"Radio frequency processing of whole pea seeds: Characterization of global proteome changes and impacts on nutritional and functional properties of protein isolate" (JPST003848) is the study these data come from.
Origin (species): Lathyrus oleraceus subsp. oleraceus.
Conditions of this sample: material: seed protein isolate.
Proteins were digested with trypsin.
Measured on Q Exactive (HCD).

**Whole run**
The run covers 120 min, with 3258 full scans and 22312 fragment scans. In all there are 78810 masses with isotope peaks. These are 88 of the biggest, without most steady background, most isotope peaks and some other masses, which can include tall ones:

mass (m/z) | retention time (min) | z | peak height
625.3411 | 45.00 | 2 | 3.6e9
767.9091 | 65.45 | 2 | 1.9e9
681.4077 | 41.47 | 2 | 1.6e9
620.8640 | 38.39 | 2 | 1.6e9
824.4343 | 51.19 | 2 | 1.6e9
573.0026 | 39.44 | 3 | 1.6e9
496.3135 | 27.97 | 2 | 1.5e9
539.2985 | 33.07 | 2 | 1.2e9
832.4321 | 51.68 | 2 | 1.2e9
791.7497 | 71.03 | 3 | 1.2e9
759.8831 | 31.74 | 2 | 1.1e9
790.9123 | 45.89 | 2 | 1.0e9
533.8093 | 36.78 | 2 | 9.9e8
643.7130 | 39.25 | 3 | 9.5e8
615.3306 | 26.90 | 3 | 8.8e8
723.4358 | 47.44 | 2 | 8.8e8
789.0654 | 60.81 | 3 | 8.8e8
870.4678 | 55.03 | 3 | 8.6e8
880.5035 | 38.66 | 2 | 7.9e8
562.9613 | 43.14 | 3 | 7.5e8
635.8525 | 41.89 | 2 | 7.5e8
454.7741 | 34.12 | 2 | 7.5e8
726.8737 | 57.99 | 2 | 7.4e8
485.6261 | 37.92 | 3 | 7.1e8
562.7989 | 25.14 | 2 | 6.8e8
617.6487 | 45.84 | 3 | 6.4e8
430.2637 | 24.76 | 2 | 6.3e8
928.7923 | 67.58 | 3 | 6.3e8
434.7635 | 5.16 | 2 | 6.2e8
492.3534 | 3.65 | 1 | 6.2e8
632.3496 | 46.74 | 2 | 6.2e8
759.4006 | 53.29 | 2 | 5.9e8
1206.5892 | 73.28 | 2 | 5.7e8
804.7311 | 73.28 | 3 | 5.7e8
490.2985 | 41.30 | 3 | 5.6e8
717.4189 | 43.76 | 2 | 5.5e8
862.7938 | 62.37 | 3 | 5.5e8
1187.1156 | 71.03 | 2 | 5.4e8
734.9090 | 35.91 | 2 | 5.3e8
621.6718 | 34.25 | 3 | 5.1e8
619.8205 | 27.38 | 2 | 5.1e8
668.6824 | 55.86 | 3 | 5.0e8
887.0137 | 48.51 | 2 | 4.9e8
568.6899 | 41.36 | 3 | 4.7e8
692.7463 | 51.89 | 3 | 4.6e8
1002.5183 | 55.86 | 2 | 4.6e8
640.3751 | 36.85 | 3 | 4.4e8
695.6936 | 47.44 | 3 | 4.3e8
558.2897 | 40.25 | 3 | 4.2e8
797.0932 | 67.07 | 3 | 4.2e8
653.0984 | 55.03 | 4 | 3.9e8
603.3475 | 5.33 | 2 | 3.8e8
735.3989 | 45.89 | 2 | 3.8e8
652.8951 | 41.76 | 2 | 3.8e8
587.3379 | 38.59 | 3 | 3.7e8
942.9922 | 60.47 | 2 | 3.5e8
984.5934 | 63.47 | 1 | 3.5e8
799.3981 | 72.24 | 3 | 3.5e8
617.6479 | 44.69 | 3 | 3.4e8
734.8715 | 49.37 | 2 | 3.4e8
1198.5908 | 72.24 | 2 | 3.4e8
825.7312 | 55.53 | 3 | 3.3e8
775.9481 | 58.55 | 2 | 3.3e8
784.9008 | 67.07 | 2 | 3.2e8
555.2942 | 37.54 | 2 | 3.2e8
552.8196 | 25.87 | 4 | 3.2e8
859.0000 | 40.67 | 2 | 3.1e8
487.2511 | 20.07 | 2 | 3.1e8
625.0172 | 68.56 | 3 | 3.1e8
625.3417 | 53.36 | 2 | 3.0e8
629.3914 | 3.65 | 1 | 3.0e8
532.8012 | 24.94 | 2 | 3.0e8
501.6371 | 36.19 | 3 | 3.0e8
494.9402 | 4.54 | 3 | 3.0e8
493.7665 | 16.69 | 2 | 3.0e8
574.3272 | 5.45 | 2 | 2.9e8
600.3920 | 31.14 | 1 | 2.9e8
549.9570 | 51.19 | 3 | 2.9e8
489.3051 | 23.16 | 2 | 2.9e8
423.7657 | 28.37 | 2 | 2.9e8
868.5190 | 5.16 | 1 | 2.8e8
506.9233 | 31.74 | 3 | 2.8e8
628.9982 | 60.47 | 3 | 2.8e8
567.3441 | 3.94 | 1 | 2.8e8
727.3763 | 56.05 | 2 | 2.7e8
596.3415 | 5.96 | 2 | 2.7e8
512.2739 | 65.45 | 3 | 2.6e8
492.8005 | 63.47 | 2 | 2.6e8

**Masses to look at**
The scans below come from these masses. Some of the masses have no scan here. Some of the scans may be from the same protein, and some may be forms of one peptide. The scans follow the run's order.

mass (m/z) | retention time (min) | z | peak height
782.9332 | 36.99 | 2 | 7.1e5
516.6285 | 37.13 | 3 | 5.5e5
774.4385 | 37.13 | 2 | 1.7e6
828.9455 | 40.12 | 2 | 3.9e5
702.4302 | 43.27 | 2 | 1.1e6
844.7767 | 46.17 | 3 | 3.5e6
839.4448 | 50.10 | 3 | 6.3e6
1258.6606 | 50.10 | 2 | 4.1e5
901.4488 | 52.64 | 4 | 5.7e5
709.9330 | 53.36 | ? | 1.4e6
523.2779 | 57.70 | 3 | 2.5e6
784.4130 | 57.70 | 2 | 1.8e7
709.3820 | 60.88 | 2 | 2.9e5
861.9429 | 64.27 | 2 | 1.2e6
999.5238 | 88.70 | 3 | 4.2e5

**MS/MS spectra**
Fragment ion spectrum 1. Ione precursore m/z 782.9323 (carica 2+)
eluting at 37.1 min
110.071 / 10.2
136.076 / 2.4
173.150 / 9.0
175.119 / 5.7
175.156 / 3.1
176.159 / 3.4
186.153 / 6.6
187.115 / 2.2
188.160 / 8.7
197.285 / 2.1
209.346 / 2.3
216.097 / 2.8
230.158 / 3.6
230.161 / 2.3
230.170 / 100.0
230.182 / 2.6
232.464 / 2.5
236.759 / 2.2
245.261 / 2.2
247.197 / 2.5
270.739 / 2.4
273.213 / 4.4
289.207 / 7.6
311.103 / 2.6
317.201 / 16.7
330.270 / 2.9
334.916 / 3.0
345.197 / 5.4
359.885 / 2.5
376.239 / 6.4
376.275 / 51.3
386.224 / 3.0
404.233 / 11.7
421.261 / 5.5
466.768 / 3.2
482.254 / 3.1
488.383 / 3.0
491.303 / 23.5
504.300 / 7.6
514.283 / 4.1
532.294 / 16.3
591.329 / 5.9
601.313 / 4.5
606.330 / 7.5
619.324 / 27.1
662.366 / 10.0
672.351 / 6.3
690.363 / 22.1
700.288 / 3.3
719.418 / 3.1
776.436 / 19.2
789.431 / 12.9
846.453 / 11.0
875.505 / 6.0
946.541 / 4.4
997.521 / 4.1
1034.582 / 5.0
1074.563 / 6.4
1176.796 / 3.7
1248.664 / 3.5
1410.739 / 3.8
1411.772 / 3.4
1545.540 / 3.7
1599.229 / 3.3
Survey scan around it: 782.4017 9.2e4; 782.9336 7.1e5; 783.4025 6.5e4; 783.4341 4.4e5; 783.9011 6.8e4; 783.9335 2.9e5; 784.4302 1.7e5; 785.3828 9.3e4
Identified fragments:
376.275,y1 +K[TMT6plex]
491.303,y2 +D
606.330,y3 +D
719.418,y4 +L
776.436,y5 +G
875.505,y6 +V
946.541,y7 +A
1248.664,y10 +SQS
317.201,b1 +[TMT6plex]-S
404.233,b2 +S
532.294,b3 +Q
619.324,b4 +S
690.363,b5 +A
789.431,b6 +V
846.453,b7 +G
1074.563,b9 +LD
386.224,b2-H2O
514.283,b3-H2O
601.313,b4-H2O
672.351,b5-H2O
289.207,a1
376.239,a2
504.300,a3
591.329,a4
662.366,a5
216.097,int(SQ)
230.170,intact tag
Leading candidate: [TMT6plex]-SSQSAVGLDDK[TMT6plex]
Assignment confidence: 0.99

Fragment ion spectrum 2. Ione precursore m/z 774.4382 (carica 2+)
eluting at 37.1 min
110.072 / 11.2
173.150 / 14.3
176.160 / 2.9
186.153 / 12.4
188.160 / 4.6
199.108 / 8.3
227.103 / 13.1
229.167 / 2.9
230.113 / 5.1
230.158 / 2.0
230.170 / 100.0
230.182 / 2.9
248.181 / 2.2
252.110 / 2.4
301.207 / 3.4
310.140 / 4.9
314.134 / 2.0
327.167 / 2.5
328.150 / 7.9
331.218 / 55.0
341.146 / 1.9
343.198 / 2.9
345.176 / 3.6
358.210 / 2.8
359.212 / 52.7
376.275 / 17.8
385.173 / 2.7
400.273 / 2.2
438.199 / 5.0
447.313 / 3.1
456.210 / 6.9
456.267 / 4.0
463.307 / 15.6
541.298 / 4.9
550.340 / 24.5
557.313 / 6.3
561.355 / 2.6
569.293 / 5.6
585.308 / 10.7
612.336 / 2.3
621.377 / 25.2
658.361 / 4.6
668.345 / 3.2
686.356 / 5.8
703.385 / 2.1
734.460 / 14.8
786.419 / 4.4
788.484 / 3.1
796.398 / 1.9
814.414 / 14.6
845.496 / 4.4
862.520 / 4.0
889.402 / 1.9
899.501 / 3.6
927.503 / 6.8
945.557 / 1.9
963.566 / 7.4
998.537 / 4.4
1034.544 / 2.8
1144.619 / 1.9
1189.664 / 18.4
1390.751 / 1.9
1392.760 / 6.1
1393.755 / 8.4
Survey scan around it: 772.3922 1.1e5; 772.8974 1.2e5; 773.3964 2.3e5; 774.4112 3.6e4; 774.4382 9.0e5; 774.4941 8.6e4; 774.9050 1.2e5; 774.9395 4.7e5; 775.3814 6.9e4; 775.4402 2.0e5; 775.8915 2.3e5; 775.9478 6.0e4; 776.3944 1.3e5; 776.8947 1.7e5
Identified fragments:
376.275,y1 +K[TMT6plex]
463.307,y2 +S
550.340,y3 +S
621.377,y4 +A
734.460,y5 +L
862.520,y6 +Q
963.566,y7 +T
1189.664,y9 +PE
359.212,b1 +[TMT6plex]-E
456.267,b2 +P
585.308,b3 +E
686.356,b4 +T
814.414,b5 +Q
927.503,b6 +L
998.537,b7 +A
845.496,y6-NH3
945.557,y7-H2O
668.345,b4-H2O
796.398,b5-H2O
331.218,a1
557.313,a3
658.361,a4
786.419,a5
899.501,a6
199.108,int(PE-CO)
227.103,int(PE)
230.113,int(TQ)
310.140,int(PET-H2O)
328.150,int(PET)
343.198,int(TQL)
456.210,int(PETQ)
569.293,int(PETQL)
230.170,intact tag
Leading candidate: [TMT6plex]-EPETQLASSK[TMT6plex]
Assignment confidence: 0.99

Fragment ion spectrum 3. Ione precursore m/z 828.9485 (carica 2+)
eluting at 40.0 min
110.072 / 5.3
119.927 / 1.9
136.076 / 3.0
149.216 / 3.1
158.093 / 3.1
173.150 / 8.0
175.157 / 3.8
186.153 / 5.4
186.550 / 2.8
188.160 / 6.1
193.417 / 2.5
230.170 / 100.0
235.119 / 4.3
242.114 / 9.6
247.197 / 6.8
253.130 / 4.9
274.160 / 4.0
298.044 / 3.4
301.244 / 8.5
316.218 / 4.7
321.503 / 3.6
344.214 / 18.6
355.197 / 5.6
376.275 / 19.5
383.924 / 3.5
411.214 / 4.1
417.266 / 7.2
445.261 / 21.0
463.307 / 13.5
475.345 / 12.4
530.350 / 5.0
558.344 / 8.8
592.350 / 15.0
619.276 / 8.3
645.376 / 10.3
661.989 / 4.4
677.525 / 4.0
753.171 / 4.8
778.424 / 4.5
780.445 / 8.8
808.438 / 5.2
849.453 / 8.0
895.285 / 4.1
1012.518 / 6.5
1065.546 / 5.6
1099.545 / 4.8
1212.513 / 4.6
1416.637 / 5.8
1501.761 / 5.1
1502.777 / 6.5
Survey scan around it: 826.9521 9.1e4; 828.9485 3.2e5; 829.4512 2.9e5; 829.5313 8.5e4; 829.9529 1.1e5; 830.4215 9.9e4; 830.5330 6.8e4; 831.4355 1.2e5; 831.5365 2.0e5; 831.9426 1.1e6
Identified fragments:
376.275,y1 +K[TMT6plex]
463.307,y2 +S
592.350,y3 +E
849.453,y6 +AAD
1012.518,y7 +Y
1099.545,y8 +S
344.214,b1 +[TMT6plex]-N
445.261,b2 +T
558.344,b3 +L
645.376,b4 +S
808.438,b5 +Y
1065.546,b8 +AAD
316.218,a1
417.266,a2
530.350,a3
780.445,a5
136.076,Y immonium
230.170,intact tag
Leading candidate: [TMT6plex]-NTLSYAADESK[TMT6plex]
Assignment confidence: 0.99

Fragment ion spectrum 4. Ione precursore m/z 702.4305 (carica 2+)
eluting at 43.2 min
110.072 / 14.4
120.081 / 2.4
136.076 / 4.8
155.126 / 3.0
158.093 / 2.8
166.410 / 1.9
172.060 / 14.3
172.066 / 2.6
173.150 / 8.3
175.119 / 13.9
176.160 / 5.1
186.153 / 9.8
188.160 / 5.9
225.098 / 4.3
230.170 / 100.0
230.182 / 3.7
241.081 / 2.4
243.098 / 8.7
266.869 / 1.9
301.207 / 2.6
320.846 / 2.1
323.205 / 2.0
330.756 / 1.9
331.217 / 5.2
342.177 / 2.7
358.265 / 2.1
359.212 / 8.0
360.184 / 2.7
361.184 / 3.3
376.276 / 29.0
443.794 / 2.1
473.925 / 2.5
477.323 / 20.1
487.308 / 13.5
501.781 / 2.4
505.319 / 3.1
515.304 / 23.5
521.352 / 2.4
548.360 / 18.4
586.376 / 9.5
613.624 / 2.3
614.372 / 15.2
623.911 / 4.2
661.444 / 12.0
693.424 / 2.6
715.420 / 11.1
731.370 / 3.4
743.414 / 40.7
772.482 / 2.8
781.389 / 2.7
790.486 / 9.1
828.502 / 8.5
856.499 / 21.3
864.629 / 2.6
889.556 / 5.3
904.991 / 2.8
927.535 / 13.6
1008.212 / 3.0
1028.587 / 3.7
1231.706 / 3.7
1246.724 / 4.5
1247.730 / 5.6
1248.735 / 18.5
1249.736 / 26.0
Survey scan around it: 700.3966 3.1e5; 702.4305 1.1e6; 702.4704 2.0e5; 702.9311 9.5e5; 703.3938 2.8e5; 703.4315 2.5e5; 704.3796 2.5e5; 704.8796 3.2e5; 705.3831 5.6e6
Identified fragments:
376.276,y1 +K[TMT6plex]
477.323,y2 +T
548.360,y3 +A
661.444,y4 +L
790.486,y5 +E
889.556,y6 +V
331.217,b1 +[TMT6plex]-T
515.304,b3 +PS
614.372,b4 +V
743.414,b5 +E
856.499,b6 +L
927.535,b7 +A
1028.587,b8 +T
358.265,y1-H2O
772.482,y5-H2O
487.308,a3
586.376,a4
715.420,a5
828.502,a6
693.424,p-H2O++
230.170,intact tag
Leading candidate: [TMT6plex]-TPSVELATK[TMT6plex]
Assignment confidence: 0.50
Other candidates: [TMT6plex]-TPVSELATK[TMT6plex] (prob. 0.20)
The order of two neighbouring residues is in doubt.

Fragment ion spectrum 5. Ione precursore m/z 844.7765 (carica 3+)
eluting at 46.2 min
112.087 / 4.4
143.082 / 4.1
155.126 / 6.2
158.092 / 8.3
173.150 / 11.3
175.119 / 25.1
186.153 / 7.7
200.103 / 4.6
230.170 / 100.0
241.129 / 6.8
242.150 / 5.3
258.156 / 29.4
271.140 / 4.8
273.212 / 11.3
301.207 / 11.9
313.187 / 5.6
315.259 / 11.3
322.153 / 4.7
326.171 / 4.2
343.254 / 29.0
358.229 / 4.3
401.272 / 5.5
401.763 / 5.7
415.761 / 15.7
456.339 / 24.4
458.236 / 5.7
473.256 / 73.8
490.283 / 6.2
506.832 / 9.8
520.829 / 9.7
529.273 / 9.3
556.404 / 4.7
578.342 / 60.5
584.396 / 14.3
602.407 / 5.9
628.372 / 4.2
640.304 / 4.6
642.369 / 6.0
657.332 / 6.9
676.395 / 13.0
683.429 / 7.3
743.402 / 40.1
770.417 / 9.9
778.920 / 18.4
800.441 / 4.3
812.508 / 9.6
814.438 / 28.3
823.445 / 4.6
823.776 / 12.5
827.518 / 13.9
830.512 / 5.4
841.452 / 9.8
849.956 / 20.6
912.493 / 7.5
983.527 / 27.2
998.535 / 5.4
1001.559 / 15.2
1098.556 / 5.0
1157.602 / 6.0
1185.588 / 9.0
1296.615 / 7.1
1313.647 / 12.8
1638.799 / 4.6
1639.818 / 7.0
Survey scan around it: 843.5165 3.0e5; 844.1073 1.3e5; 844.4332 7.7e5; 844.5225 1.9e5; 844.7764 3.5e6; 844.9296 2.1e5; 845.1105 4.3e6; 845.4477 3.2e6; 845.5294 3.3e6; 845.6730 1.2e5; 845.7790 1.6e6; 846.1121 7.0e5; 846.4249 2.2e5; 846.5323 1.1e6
Identified fragments:
175.119,y1 +R
322.153,y2 +M[Oxidation]
301.207,b1 +[TMT6plex]-A
358.229,b2 +G
473.256,b3 +D
830.512,b4 +K[TMT6plex]
415.761,b4++
520.829,b6++ +PL
578.342,b7++ +D
642.369,b8++ +Q
743.402,b10++ +SD
778.920,b11++ +A
814.438,b12++ +A
849.956,b13++ +A
158.092,y1-NH3
258.156,y2-CH4SO
458.236,y4-CH4SO
529.273,y5-CH4SO
657.332,y6-CH4SO
770.417,y7-CH4SO
841.452,y8-CH4SO
912.493,y9-CH4SO
983.527,y10-CH4SO
1098.556,y11-CH4SO
1185.588,y12-CH4SO
1313.647,y13-CH4SO
1638.799,y16-CH4SO
812.508,b4-H2O
273.212,a1
823.445,p-CH4SO+++
143.082,int(AA)
200.103,int(QA)
242.150,int(IQ)
271.140,int(QAA)
313.187,int(AIQ)
326.171,int(PLD)
683.429,int(DK[TMT6plex]PL)
112.087,R-NH3 immonium
230.170,intact tag
823.776,p-CH4SO+++ isotope
Leading candidate: [TMT6plex]-AGDK[TMT6plex]PLDQSDAAAIQAAEM[Oxidation]R
Assignment confidence: 0.99

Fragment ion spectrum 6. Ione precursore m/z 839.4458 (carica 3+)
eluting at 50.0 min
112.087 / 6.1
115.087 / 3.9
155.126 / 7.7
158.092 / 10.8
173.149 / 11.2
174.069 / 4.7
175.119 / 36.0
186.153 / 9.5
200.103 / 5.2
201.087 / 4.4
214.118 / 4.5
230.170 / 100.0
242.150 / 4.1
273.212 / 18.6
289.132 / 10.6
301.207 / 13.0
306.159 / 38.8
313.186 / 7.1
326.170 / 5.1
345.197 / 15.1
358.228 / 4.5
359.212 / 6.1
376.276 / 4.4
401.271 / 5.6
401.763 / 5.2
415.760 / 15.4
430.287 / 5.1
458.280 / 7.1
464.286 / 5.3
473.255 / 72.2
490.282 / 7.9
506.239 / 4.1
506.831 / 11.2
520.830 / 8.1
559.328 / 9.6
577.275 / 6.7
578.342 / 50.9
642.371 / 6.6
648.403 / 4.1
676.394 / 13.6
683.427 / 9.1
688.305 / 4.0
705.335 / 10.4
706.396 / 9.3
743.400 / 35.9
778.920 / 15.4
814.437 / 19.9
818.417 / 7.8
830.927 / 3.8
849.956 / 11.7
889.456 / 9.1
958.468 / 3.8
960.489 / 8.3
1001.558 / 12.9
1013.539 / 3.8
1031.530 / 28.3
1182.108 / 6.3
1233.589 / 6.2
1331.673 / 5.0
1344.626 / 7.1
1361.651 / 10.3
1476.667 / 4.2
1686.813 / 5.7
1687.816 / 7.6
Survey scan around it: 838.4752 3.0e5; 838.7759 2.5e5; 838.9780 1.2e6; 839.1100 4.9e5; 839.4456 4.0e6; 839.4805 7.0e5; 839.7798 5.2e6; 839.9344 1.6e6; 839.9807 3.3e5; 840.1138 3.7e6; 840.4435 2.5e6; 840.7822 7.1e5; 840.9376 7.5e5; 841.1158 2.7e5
Compared with scan 5, the neutral mass is about 15.99 Da lighter. Recurring here: that scan's b6++, b7++, b8++, b10++, b11++, b12++, b13++ and y1. Shifted by that mass: that scan's y2 to 306.159.
Identified fragments:
175.119,y1 +R
306.159,y2 +M
506.239,y4 +AE
577.275,y5 +A
705.335,y6 +Q
818.417,y7 +I
889.456,y8 +A
960.489,y9 +A
1031.530,y10 +A
1233.589,y12 +SD
1361.651,y13 +Q
1476.667,y14 +D
1686.813,y16 +PL
301.207,b1 +[TMT6plex]-A
358.228,b2 +G
473.255,b3 +D
415.760,b4++ +K[TMT6plex]
464.286,b5++ +P
520.830,b6++ +L
578.342,b7++ +D
642.371,b8++ +Q
743.400,b10++ +SD
778.920,b11++ +A
814.437,b12++ +A
849.956,b13++ +A
158.092,y1-NH3
289.132,y2-NH3
688.305,y6-NH3
1344.626,y13-NH3
273.212,a1
200.103,int(QA)
201.087,int(AE)
214.118,int(AAA)
242.150,int(IQ)
313.186,int(AIQ)
326.170,int(PLD)
683.427,int(DK[TMT6plex]PL)
112.087,R-NH3 immonium
230.170,intact tag
1687.816,y16 isotope
Leading candidate: [TMT6plex]-AGDK[TMT6plex]PLDQSDAAAIQAAEMR
Assignment confidence: 0.99

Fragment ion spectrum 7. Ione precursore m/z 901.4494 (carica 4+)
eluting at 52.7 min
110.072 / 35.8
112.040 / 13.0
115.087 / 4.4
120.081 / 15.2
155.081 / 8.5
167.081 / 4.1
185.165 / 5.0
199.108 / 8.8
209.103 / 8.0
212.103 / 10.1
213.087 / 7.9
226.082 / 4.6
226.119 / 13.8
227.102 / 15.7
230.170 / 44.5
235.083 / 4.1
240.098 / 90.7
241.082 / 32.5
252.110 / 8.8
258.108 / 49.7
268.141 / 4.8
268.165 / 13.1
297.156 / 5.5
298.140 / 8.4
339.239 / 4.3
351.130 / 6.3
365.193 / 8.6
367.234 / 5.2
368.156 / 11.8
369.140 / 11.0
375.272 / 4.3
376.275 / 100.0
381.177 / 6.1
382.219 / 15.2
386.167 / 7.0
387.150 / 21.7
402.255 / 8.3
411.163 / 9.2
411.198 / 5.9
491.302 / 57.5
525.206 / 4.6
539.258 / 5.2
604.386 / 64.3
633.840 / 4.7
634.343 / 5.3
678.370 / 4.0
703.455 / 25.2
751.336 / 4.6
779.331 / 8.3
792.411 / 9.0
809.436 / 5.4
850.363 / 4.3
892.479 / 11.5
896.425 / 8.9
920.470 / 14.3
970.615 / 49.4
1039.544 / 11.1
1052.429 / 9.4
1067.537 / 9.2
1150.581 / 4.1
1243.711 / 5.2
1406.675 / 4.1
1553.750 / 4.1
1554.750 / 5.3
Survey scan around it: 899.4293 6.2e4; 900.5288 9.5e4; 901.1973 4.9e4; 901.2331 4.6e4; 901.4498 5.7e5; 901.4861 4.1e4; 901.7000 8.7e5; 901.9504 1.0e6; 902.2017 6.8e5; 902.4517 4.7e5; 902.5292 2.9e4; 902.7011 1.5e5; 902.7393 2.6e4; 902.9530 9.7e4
Identified fragments:
376.275,y1 +K[TMT6plex]
491.302,y2 +D
604.386,y3 +L
703.455,y4 +V
970.615,y7 +PGL
1243.711,y10 +ASD
258.108,b2 +[Acetyl]-SQ
387.150,b3 +E
896.425,b7
240.098,b2-H2O
241.082,b2-NH3
369.140,b3-H2O
155.081,int(PG)
199.108,int(PE-CO)
209.103,int(HA)
213.087,int(DP)
226.119,int(QP)
227.102,int(PE)
252.110,int(NH)
268.165,int(PGL)
297.156,int(PQA)
298.140,int(PEA)
367.234,int(PGLV)
368.156,int(QEQ-H2O)
382.219,int(PQR)
386.167,int(QEQ)
411.163,int(HASD)
411.198,int(PQAN)
539.258,int(PQANQ)
678.370,int(PQRPQA)
110.072,H immonium
120.081,F immonium
230.170,intact tag
Leading candidate: [Acetyl]-SQEQPQRPQANQFPEATENHASDPGLVLDK[TMT6plex]
Assignment confidence: 0.90

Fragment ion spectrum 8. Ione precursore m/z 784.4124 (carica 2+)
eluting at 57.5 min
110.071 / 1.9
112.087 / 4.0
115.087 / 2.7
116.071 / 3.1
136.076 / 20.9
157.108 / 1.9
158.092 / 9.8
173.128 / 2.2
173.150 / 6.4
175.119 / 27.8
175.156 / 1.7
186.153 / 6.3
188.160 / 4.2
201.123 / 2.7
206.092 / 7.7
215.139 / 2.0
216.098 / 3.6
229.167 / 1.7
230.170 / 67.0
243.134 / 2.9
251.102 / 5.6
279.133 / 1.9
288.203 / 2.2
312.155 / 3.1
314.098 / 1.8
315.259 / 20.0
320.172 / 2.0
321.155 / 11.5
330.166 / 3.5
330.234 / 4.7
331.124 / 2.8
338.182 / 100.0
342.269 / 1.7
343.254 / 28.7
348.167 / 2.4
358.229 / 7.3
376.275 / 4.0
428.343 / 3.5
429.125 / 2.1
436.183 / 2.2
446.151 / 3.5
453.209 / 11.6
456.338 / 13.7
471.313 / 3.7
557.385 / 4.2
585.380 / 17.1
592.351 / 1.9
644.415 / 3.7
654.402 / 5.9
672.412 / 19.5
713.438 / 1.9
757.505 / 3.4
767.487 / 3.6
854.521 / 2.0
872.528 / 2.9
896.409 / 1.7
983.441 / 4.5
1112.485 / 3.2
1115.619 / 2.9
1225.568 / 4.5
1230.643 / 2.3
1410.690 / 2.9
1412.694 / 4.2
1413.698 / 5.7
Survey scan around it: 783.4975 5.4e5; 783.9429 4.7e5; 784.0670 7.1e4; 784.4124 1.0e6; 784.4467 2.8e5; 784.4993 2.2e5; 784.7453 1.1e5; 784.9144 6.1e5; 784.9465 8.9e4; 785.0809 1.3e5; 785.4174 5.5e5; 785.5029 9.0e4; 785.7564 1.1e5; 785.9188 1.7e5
Identified fragments:
175.119,y1 +R
338.182,y2 +Y
453.209,y3 +D
896.409,y7
983.441,y8 +S
1112.485,y9 +E
1225.568,y10 +L
343.254,b1 +[TMT6plex]-L
456.338,b2 +L
585.380,b3 +E
672.412,b4 +S
872.528,b6 +LS
1115.619,b8 +QD
1230.643,b9 +D
157.108,y1-H2O
158.092,y1-NH3
320.172,y2-H2O
321.155,y2-NH3
436.183,y3-NH3
654.402,b4-H2O
767.487,b5-H2O
854.521,b6-H2O
315.259,a1
428.343,a2
557.385,a3
644.415,a4
173.128,int(SL-CO)
201.123,int(SL)
215.139,int(LE-CO)
216.098,int(SQ)
243.134,int(LE)
312.155,int(LES-H2O)
330.166,int(LES)
331.124,int(SQD)
446.151,int(SQDD)
112.087,R-NH3 immonium
136.076,Y immonium
230.170,intact tag
Leading candidate: [TMT6plex]-LLESLSQDDYR
Assignment confidence: 0.99

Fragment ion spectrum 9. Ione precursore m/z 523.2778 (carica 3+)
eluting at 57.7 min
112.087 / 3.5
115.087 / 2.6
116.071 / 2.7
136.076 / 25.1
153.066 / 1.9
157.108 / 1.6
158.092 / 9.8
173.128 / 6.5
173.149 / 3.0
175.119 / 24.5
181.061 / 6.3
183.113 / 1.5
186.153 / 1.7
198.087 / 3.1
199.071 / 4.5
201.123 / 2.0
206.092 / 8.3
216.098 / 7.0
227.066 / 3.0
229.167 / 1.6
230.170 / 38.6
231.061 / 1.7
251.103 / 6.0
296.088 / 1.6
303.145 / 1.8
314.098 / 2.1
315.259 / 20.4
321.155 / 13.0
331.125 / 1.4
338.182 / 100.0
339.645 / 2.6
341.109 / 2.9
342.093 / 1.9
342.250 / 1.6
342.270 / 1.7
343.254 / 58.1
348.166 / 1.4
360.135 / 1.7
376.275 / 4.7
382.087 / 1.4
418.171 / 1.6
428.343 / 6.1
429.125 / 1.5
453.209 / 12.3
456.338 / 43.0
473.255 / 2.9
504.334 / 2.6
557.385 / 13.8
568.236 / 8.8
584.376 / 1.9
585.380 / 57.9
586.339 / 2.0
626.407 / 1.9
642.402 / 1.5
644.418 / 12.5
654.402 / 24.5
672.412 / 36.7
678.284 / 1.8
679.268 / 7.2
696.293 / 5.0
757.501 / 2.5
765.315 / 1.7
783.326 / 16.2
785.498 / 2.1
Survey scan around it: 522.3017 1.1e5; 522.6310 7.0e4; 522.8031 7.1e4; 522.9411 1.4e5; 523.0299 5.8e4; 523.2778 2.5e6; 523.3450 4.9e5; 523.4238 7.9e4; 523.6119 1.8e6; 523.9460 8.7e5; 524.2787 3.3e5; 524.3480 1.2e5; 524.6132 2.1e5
Same neutral mass as scan 8, in a different charge state and at about the same time. Recurring here: scan 8's b1, b2, b3, b4, y1, y2 and y3.
Identified fragments:
175.119,y1 +R
338.182,y2 +Y
453.209,y3 +D
568.236,y4 +D
696.293,y5 +Q
783.326,y6 +S
343.254,b1 +[TMT6plex]-L
456.338,b2 +L
585.380,b3 +E
672.412,b4 +S
785.498,b5 +L
157.108,y1-H2O
158.092,y1-NH3
321.155,y2-NH3
678.284,y5-H2O
679.268,y5-NH3
339.645,y5-H2O++
765.315,y6-H2O
654.402,b4-H2O
315.259,a1
428.343,a2
557.385,a3
644.418,a4
757.501,a5
173.128,int(SL-CO)
183.113,int(SL-H2O)
198.087,int(SQ-H2O)
201.123,int(SL)
216.098,int(SQ)
231.061,int(DD)
331.125,int(SQD)
112.087,R-NH3 immonium
136.076,Y immonium
230.170,intact tag
Leading candidate: [TMT6plex]-LLESLSQDDYR
Assignment confidence: 0.99

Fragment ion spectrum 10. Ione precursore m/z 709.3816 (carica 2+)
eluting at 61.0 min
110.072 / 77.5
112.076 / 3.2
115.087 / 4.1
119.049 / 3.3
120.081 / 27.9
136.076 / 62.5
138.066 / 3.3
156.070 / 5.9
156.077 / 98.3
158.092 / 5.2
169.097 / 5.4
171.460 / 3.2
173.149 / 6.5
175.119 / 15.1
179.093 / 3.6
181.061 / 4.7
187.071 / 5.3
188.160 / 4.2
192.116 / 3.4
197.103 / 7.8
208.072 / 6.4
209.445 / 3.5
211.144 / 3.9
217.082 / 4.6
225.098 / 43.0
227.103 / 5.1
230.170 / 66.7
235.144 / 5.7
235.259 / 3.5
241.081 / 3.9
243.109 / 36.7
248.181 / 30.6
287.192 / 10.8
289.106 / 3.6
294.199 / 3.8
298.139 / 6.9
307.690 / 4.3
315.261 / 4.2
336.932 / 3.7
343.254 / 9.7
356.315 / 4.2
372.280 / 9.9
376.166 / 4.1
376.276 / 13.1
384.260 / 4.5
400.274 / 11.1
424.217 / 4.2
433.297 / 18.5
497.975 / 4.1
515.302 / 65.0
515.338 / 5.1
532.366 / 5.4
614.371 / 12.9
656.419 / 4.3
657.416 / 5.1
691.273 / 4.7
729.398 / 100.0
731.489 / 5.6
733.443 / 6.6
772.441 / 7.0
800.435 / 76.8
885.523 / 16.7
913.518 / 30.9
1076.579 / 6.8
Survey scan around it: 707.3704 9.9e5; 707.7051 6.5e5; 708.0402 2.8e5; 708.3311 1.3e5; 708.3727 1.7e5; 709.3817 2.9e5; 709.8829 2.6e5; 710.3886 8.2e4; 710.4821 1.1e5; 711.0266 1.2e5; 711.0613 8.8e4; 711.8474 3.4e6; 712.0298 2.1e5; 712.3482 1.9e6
Identified fragments:
156.077,y1 +H
243.109,y2 +S
287.192,b1 +[TMT6plex]-G
400.274,b2 +L
515.302,b3 +D
614.371,b4 +V
729.398,b5 +D
800.435,b6 +A
913.518,b7 +L
1076.579,b8 +Y
138.066,y1-H2O
225.098,y2-H2O
372.280,a2
772.441,a6
885.523,a7
187.071,int(DA)
110.072,H immonium
136.076,Y immonium
230.170,intact tag
Leading candidate: [TMT6plex]-GLDVDALYVSH
Assignment confidence: 0.99

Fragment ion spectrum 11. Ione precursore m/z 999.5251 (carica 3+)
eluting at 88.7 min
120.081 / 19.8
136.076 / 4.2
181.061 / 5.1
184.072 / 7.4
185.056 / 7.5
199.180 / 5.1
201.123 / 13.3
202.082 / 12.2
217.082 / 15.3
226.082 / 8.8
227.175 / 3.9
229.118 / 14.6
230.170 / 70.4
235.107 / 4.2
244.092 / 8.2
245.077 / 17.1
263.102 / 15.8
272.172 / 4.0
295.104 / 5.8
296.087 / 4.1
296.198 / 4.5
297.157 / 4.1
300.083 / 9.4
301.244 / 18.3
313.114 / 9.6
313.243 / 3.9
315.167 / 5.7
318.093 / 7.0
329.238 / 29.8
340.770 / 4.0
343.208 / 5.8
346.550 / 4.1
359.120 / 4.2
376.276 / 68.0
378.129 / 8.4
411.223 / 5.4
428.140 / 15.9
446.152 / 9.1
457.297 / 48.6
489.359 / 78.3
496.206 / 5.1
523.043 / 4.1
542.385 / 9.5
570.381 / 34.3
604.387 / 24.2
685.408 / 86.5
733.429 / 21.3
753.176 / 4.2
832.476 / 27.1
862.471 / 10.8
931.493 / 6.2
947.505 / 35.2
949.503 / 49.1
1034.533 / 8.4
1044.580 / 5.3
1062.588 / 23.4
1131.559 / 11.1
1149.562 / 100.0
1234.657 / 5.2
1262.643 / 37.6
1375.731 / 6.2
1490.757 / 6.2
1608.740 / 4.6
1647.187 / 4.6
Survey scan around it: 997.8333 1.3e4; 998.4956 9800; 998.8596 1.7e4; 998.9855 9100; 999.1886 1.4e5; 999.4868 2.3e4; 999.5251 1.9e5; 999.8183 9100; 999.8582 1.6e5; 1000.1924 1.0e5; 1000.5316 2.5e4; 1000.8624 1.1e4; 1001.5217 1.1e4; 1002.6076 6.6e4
Identified fragments:
376.276,y1 +K[TMT6plex]
489.359,y2 +L
604.387,y3 +D
733.429,y4 +E
862.471,y5 +E
949.503,y6 +S
1062.588,y7 +L
329.238,b1 +[TMT6plex]-V
457.297,b2 +Q
570.381,b3 +I
685.408,b4 +D
832.476,b5 +F
947.505,b6 +D
1034.533,b7 +S
1149.562,b8 +D
1262.643,b9 +L
1375.731,b10 +I
1490.757,b11 +D
931.493,y6-H2O
1044.580,y7-H2O
1131.559,b8-H2O
301.244,a1
542.385,a3
1234.657,a9
184.072,int(NS-H2O)
199.180,int(LI-CO)
201.123,int(SL)
202.082,int(NS)
217.082,int(SE)
226.082,int(EN-H2O)
227.175,int(LI)
229.118,int(ID)
235.107,int(DF-CO)
244.092,int(EN)
245.077,int(DE)
263.102,int(DF)
297.157,int(NSL-H2O)
300.083,int(DSD-H2O)
315.167,int(NSL)
318.093,int(DSD)
359.120,int(DEN)
378.129,int(DFD)
446.152,int(DENS)
120.081,F immonium
230.170,intact tag
Leading candidate: [TMT6plex]-VQIDFDSDLIDENSLLSEEDLK[TMT6plex] isolated at M+1
Assignment confidence: 0.95

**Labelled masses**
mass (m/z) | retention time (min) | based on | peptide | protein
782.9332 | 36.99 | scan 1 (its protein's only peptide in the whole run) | [TMT6plex]-SSQSAVGLDDK[TMT6plex] | Anamorsin homolog (A0A9D4ZWA8) (rests on one peptide)
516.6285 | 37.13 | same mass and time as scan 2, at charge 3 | [TMT6plex]-EPETQLASSK[TMT6plex] | a variant or close relative of 60S ribosomal protein L17B (A0A9D4WR25)
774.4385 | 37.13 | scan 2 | [TMT6plex]-EPETQLASSK[TMT6plex] | a variant or close relative of 60S ribosomal protein L17B (A0A9D4WR25)
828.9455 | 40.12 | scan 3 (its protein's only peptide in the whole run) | [TMT6plex]-NTLSYAADESK[TMT6plex] | FAX1 (rests on one peptide)
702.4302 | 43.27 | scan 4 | [TMT6plex]-TPSVELATK[TMT6plex] (uncertain) | -
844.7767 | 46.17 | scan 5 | [TMT6plex]-AGDK[TMT6plex]PLDQSDAAAIQAAEM[Oxidation]R | SMP domain-containing protein (A0A9D4W4V1)
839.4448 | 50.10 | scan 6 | [TMT6plex]-AGDK[TMT6plex]PLDQSDAAAIQAAEMR | SMP domain-containing protein (A0A9D4W4V1)
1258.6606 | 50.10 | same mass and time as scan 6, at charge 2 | [TMT6plex]-AGDK[TMT6plex]PLDQSDAAAIQAAEMR | SMP domain-containing protein (A0A9D4W4V1)
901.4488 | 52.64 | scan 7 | [Acetyl]-SQEQPQRPQANQFPEATENHASDPGLVLDK[TMT6plex] | SMP domain-containing protein (A0A9D4W4V1)
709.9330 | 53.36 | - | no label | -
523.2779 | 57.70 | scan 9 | [TMT6plex]-LLESLSQDDYR | NADP-dependent oxidoreductase domain-containing protein (A0A9D5B148)
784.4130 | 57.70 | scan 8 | [TMT6plex]-LLESLSQDDYR | NADP-dependent oxidoreductase domain-containing protein (A0A9D5B148)
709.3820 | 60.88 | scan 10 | [TMT6plex]-GLDVDALYVSH | 60S ribosomal protein L17B (A0A9D4WR25)
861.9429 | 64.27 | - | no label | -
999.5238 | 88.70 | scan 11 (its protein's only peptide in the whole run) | [TMT6plex]-VQIDFDSDLIDENSLLSEEDLK[TMT6plex] isolated at M+1 | Anamorsin homolog (A0A9D4ZWA8) (rests on one peptide)

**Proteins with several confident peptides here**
- Scans 1 and 11: 2 peptides of Anamorsin homolog (KIW84_073998, A0A9D4ZWA8). These scans cover residues 95-105 and 155-176 of its 264 residues.
- Scans 2 and 10: 2 peptides of 60S ribosomal protein L17B (KIW84_052879, A0A9D4WR25) or of its close relatives.
- Scans 5, 6 and 7: 2 peptides of SMP domain-containing protein (KIW84_061671, A0A9D4W4V1). These scans cover residues 2-31 and 48-67 of its 161 residues.